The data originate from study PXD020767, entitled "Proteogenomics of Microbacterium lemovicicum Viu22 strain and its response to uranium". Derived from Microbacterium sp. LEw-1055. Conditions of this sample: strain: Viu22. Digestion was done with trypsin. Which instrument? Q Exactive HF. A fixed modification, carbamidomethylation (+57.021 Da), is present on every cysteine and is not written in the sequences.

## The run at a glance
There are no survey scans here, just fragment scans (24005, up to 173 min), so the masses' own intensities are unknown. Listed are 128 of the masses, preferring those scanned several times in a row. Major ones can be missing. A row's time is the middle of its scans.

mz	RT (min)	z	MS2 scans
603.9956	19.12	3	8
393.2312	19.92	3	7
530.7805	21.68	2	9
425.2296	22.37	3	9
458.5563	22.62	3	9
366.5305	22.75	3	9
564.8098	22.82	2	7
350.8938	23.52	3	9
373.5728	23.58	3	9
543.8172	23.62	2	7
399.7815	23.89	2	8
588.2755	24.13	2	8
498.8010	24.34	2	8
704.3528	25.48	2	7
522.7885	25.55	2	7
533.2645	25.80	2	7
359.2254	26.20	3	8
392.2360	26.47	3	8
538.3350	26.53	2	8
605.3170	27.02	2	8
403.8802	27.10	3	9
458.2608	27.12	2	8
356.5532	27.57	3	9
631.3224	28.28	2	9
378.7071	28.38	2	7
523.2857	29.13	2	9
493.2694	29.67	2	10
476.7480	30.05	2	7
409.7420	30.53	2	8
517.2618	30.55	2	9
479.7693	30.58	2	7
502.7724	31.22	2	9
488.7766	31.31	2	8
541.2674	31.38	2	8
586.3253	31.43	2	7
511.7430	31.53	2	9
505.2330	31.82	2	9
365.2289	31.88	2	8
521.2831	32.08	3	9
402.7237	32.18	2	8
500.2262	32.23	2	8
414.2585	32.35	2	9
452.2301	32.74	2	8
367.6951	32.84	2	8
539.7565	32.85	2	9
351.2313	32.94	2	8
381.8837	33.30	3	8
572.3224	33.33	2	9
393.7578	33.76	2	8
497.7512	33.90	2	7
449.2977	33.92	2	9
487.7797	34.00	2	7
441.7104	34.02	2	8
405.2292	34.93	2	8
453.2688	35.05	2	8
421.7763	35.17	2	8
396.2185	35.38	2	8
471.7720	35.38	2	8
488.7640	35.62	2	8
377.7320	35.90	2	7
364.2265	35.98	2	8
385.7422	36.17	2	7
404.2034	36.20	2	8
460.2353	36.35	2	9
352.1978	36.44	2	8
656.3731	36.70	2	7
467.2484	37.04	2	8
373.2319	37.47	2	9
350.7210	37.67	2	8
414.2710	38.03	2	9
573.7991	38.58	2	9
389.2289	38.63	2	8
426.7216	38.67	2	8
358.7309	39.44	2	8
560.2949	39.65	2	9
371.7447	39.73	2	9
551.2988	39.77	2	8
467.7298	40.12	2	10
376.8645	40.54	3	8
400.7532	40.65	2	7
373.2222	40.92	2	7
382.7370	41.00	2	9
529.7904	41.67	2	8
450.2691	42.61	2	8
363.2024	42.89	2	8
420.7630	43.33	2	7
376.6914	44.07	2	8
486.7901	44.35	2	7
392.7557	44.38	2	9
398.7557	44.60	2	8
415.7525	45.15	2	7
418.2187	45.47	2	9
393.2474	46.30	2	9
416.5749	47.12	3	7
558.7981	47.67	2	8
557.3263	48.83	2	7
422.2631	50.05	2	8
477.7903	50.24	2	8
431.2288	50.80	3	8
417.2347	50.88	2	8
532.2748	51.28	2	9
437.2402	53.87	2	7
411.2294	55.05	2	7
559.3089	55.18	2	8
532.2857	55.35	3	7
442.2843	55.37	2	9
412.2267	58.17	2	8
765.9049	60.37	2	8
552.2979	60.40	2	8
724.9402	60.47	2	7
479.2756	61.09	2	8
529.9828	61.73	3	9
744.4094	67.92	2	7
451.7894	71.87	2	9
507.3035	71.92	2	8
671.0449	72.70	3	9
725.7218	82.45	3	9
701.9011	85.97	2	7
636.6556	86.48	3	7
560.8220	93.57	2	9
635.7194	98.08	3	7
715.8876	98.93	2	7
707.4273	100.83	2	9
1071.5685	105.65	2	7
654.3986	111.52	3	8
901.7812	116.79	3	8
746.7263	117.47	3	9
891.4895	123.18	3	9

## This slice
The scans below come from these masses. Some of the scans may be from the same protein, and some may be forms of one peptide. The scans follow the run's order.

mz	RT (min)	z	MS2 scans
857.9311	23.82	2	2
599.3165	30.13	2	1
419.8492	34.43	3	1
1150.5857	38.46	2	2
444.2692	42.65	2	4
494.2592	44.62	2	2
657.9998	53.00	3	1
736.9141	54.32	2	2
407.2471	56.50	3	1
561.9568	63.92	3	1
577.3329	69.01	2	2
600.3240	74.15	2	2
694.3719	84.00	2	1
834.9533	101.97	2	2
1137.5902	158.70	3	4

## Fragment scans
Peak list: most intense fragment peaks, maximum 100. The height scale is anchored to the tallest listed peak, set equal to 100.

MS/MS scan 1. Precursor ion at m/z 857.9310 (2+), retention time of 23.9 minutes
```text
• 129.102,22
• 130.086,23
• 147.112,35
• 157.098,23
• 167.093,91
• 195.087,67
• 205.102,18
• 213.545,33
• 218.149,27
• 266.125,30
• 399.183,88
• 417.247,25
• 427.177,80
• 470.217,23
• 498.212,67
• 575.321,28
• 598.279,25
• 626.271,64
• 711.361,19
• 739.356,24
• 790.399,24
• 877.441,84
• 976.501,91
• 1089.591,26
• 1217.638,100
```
ID: TMGHAGAIVSGSAGTAQAK (confidence 99%)
Source protein: Succinate--CoA ligase [ADP-forming] subunit alpha (sucD, A0A4Y3QIE1, Microbacterium testaceum)
Peak identities: {"129.10": "y1-18", "130.09": "y1-17", "147.11": "y1", "167.09": "int GH-28", "195.09": "int GH", "205.10": "a2", "218.15": "y2", "266.13": "int GHA", "399.18": "a4", "417.25": "y4", "427.18": "b4", "470.22": "a5", "498.21": "b5", "575.32": "y6", "598.28": "a7", "626.27": "b7", "711.36": "a8", "739.36": "b8", "790.40": "y9", "877.44": "y10", "976.50": "y11", "1089.59": "y12", "1217.64": "y14"}

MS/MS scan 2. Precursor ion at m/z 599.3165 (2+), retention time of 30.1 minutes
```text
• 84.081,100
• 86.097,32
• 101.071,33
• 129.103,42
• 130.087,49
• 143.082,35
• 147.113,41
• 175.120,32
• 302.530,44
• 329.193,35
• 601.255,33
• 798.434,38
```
ID: AAAGEGPTTLPGR (confidence 75%)
Peak identities: {"86.10": "imm(L/I)", "143.08": "b2", "175.12": "y1", "329.19": "y3", "798.43": "y8"}

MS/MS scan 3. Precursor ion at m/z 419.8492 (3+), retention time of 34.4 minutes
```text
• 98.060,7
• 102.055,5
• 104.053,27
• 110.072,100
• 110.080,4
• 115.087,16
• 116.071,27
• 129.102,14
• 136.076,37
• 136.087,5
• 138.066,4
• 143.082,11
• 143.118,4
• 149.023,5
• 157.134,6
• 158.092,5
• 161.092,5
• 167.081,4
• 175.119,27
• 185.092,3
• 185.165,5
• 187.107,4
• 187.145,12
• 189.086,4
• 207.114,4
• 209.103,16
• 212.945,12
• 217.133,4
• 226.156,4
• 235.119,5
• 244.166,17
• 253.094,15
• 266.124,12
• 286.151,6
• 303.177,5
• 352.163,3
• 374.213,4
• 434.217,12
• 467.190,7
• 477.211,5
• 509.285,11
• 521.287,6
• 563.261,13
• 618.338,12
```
ID: DVHDPMEMQR (confidence 99%)
Peak identities: {"102.06": "imm(E)", "104.05": "imm(M)", "110.07": "imm(H)", "158.09": "y1-17", "175.12": "y1", "187.11": "a2", "253.09": "int HD", "286.15": "y2-17", "303.18": "y2", "352.16": "b3", "434.22": "y3", "467.19": "b4", "563.26": "y4"}

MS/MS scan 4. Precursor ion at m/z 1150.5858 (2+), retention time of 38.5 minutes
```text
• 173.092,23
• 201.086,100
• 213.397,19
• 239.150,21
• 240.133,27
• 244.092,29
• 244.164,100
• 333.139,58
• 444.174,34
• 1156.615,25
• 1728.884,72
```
ID: AEDQKPTTTATPAASVSETVAPK (confidence 60%)
Peak identities: {"173.09": "a2", "201.09": "b2", "240.13": "int PAA", "244.09": "int DQ", "244.16": "y2", "444.17": "b4", "1156.62": "y12", "1728.88": "y18"}

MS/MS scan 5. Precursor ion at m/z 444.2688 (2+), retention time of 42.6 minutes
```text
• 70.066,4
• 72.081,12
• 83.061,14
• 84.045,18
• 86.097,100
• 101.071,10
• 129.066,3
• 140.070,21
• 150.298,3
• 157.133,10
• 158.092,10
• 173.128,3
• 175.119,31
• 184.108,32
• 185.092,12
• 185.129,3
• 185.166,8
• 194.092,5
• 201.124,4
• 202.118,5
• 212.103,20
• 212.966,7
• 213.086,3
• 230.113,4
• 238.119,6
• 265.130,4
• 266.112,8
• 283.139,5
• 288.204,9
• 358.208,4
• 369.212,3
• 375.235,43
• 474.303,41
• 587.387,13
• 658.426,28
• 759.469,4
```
ID: QTALVSLR (confidence 99%)
Source protein: F0F1 ATP synthase subunit B (NMQ05_10740, A0ACD4B1V9, Microbacterium maritypicum)
Peak identities: {"72.08": "imm(V)", "84.05": "imm(Q-17)", "86.10": "imm(L/I)", "101.07": "a1", "157.13": "int AL-28", "158.09": "y1-17", "173.13": "int SL-28", "175.12": "y1", "185.13": "int AL", "201.12": "int SL", "202.12": "a2", "212.10": "b2-18", "213.09": "b2-17", "230.11": "b2", "283.14": "b3-18", "288.20": "y2", "358.21": "y3-17", "375.24": "y3", "474.30": "y4", "587.39": "y5", "658.43": "y6", "759.47": "y7"}

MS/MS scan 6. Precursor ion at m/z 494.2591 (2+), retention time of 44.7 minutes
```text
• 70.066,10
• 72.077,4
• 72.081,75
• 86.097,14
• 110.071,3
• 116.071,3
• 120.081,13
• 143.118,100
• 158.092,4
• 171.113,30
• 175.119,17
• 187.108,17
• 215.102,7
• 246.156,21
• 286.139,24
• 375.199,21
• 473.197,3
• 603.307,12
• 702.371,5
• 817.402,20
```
ID: AVDVLDEAR (confidence 99%)
Peak identities: {"72.08": "imm(V)", "86.10": "imm(L/I)", "143.12": "a2", "158.09": "y1-17", "171.11": "b2", "175.12": "y1", "187.11": "int VD-28", "215.10": "int VD", "246.16": "y2", "286.14": "b3", "375.20": "y3", "473.20": "y4-17", "603.31": "y5", "702.37": "y6", "817.40": "y7"}

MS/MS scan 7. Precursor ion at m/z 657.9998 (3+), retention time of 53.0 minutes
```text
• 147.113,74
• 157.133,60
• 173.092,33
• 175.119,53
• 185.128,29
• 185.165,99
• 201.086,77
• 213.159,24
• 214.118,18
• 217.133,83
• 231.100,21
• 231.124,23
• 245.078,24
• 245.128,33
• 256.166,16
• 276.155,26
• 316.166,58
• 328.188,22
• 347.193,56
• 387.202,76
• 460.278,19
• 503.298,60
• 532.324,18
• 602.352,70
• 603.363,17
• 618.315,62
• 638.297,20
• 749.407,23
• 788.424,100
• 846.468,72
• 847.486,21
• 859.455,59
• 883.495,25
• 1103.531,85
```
ID: unknown

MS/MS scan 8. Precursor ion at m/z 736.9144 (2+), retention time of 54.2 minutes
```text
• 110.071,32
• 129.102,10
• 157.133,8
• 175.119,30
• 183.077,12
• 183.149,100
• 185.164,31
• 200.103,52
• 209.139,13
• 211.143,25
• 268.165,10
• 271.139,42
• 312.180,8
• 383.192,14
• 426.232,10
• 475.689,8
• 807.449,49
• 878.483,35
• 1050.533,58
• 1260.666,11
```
ID: VIPLGDAPVEAVHR (confidence 90%)
Peak identities: {"110.07": "imm(H)", "175.12": "y1", "183.15": "int IP-28", "185.16": "a2", "211.14": "int IP", "268.17": "int PLG", "312.18": "y2", "383.19": "int PLGD", "807.45": "y7", "878.48": "y8", "1050.53": "y10", "1260.67": "y12"}

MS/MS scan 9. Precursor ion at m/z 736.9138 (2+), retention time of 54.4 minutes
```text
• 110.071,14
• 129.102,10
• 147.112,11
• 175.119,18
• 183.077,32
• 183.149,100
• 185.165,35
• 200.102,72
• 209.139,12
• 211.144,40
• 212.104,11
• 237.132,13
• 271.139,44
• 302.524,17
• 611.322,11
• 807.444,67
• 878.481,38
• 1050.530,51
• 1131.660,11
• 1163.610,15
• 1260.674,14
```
The same precursor as scan 8 and at about the same time. The peaks in common include that scan's y1, y7, y8, y10 and y12.
ID: VIPLGDAPVEAVHR (confidence 99%)
Peak identities: {"110.07": "imm(H)", "175.12": "y1", "183.15": "int IP-28", "185.17": "a2", "209.14": "int VH-28", "211.14": "int IP", "237.13": "int VH", "611.32": "y5", "807.44": "y7", "878.48": "y8", "1050.53": "y10", "1163.61": "y11", "1260.67": "y12"}

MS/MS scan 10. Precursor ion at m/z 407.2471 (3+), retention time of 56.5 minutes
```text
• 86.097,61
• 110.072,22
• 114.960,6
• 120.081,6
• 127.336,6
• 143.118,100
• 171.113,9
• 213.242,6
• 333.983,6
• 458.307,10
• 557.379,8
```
ID: GIGLGQHVLLGR (confidence 90%)
Peak identities: {"86.10": "imm(L/I)", "110.07": "imm(H)", "143.12": "a2", "171.11": "b2", "458.31": "y4", "557.38": "y5"}

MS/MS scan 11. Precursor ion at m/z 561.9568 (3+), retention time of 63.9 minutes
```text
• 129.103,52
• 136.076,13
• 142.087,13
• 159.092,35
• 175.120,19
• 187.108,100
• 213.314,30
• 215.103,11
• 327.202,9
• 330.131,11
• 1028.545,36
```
ID: DVDPTKPTPAWMVAR (confidence 90%)
Peak identities: {"159.09": "imm(W)", "175.12": "y1", "187.11": "a2", "215.10": "b2", "327.20": "int PTK", "330.13": "b3", "1028.55": "y9"}

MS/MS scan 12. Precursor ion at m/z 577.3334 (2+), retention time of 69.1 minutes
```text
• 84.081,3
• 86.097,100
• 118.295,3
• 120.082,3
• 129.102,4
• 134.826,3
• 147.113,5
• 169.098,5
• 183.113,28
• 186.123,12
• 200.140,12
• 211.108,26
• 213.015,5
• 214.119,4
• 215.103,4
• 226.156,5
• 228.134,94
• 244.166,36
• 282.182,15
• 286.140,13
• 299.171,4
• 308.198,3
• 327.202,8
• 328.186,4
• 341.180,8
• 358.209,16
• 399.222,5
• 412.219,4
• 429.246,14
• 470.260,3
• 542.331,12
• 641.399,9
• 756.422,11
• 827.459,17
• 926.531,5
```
ID: LNVADVLANPK (confidence 99%)
Peak identities: {"84.08": "imm(K-17)", "86.10": "imm(L/I)", "129.10": "y1-18", "147.11": "y1", "186.12": "int NV-28", "200.14": "a2", "211.11": "b2-17", "214.12": "int NV", "215.10": "int DV", "226.16": "y2-18", "228.13": "b2", "244.17": "y2", "286.14": "int VAD", "299.17": "int LAN", "327.20": "b3", "328.19": "int DVL", "341.18": "y3-17", "358.21": "y3", "399.22": "int ADVL", "412.22": "y4-17", "429.25": "y4", "542.33": "y5", "641.40": "y6", "756.42": "y7", "827.46": "y8", "926.53": "y9"}

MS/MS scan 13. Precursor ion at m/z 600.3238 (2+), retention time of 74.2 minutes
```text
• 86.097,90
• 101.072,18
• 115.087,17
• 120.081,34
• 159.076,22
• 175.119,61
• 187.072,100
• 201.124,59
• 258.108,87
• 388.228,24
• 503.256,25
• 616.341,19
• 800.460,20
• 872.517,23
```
ID: DAAAAALLDAAAR (confidence 99%)
Peak identities: {"86.10": "imm(L/I)", "159.08": "a2", "175.12": "y1", "187.07": "b2", "258.11": "b3", "388.23": "y4", "503.26": "y5", "616.34": "y6", "800.46": "y8"}

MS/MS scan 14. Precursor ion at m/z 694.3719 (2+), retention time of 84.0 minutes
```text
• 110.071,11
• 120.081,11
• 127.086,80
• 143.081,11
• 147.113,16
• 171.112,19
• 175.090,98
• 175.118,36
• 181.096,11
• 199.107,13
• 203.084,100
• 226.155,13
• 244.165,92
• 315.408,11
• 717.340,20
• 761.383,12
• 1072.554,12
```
ID: AMLPTLESGMIPK (confidence 90%)
Source protein: Acetylglutamate kinase (argB, A0A4Y3QHS0, Microbacterium testaceum)
Peak identities: {"147.11": "y1", "171.11": "int PT-28", "175.09": "a2", "181.10": "int PT-18", "199.11": "int PT", "203.08": "b2", "226.16": "y2-18", "244.17": "y2", "761.38": "y7"}

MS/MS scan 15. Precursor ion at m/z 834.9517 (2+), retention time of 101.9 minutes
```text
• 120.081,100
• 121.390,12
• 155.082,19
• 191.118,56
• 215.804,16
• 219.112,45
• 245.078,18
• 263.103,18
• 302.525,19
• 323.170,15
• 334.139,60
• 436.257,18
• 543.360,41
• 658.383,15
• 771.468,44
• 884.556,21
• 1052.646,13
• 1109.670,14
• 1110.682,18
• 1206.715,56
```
ID: AFDEPGPALIDVVVAR (confidence 99%)
Peak identities: {"120.08": "imm(F)", "155.08": "int PG", "191.12": "a2", "219.11": "b2", "245.08": "int DE", "263.10": "int FD", "323.17": "int PGPA", "334.14": "b3", "436.26": "int PGPAL", "543.36": "y5", "658.38": "y6", "771.47": "y7", "884.56": "y8", "1052.65": "y10", "1109.67": "y11", "1110.68": "y11 isotope", "1206.72": "y12"}

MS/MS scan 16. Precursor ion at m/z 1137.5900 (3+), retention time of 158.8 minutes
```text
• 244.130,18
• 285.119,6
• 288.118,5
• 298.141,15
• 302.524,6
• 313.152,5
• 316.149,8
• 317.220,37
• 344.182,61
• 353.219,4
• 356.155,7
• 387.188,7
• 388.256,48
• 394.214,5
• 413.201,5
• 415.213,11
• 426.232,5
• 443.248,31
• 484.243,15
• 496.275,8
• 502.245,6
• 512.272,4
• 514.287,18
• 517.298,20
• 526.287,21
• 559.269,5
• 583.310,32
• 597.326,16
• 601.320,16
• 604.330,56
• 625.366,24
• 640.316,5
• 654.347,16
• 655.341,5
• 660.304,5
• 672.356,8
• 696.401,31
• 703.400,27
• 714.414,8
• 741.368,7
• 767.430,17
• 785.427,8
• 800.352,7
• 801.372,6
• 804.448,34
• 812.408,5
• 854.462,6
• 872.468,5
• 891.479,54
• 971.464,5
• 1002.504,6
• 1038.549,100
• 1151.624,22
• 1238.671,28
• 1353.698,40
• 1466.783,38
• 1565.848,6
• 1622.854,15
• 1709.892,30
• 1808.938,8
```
ID: TELVASIASATGQSQSAVSGVLDSLFSTVSEAVAK (confidence 99%)
Source protein: DNA-binding protein HU 1 (hup1, A0A147F494, Microbacterium testaceum)
Peak identities: {"244.13": "int VSG", "288.12": "int SEA", "298.14": "int LDS-18", "316.15": "int LDS", "317.22": "y3", "344.18": "b3", "387.19": "int VSEA", "388.26": "y4", "394.21": "y8-17^2+", "443.25": "b4", "496.28": "b5-18", "514.29": "b5", "517.30": "y5", "583.31": "b6-18", "601.32": "b6", "604.33": "y6", "696.40": "b7-18", "703.40": "y7", "714.41": "b7", "767.43": "b8-18", "785.43": "b8", "804.45": "y8", "854.46": "b9-18", "872.47": "b9", "891.48": "y9", "1038.55": "y10", "1151.62": "y11", "1238.67": "y12", "1353.70": "y13", "1466.78": "y14", "1565.85": "y15", "1622.85": "y16", "1709.89": "y17", "1808.94": "y18"}

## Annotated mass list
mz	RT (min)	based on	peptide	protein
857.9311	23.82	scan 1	TMGHAGAIVSGSAGTAQAK	sucD
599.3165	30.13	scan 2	AAAGEGPTTLPGR (uncertain)	-
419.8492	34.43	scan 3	DVHDPMEMQR	-
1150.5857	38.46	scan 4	AEDQKPTTTATPAASVSETVAPK (uncertain)	-
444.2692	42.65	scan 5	QTALVSLR	F0F1 ATP synthase subunit B (A0ACD4B1V9)
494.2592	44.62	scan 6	AVDVLDEAR	-
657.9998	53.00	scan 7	no label	-
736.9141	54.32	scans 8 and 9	VIPLGDAPVEAVHR	-
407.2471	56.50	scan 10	GIGLGQHVLLGR	-
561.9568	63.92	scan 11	DVDPTKPTPAWMVAR	-
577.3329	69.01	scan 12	LNVADVLANPK	-
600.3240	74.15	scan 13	DAAAAALLDAAAR	-
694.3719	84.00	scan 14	AMLPTLESGMIPK	argB
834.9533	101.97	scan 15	AFDEPGPALIDVVVAR	-
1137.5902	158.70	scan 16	TELVASIASATGQSQSAVSGVLDSLFSTVSEAVAK	hup1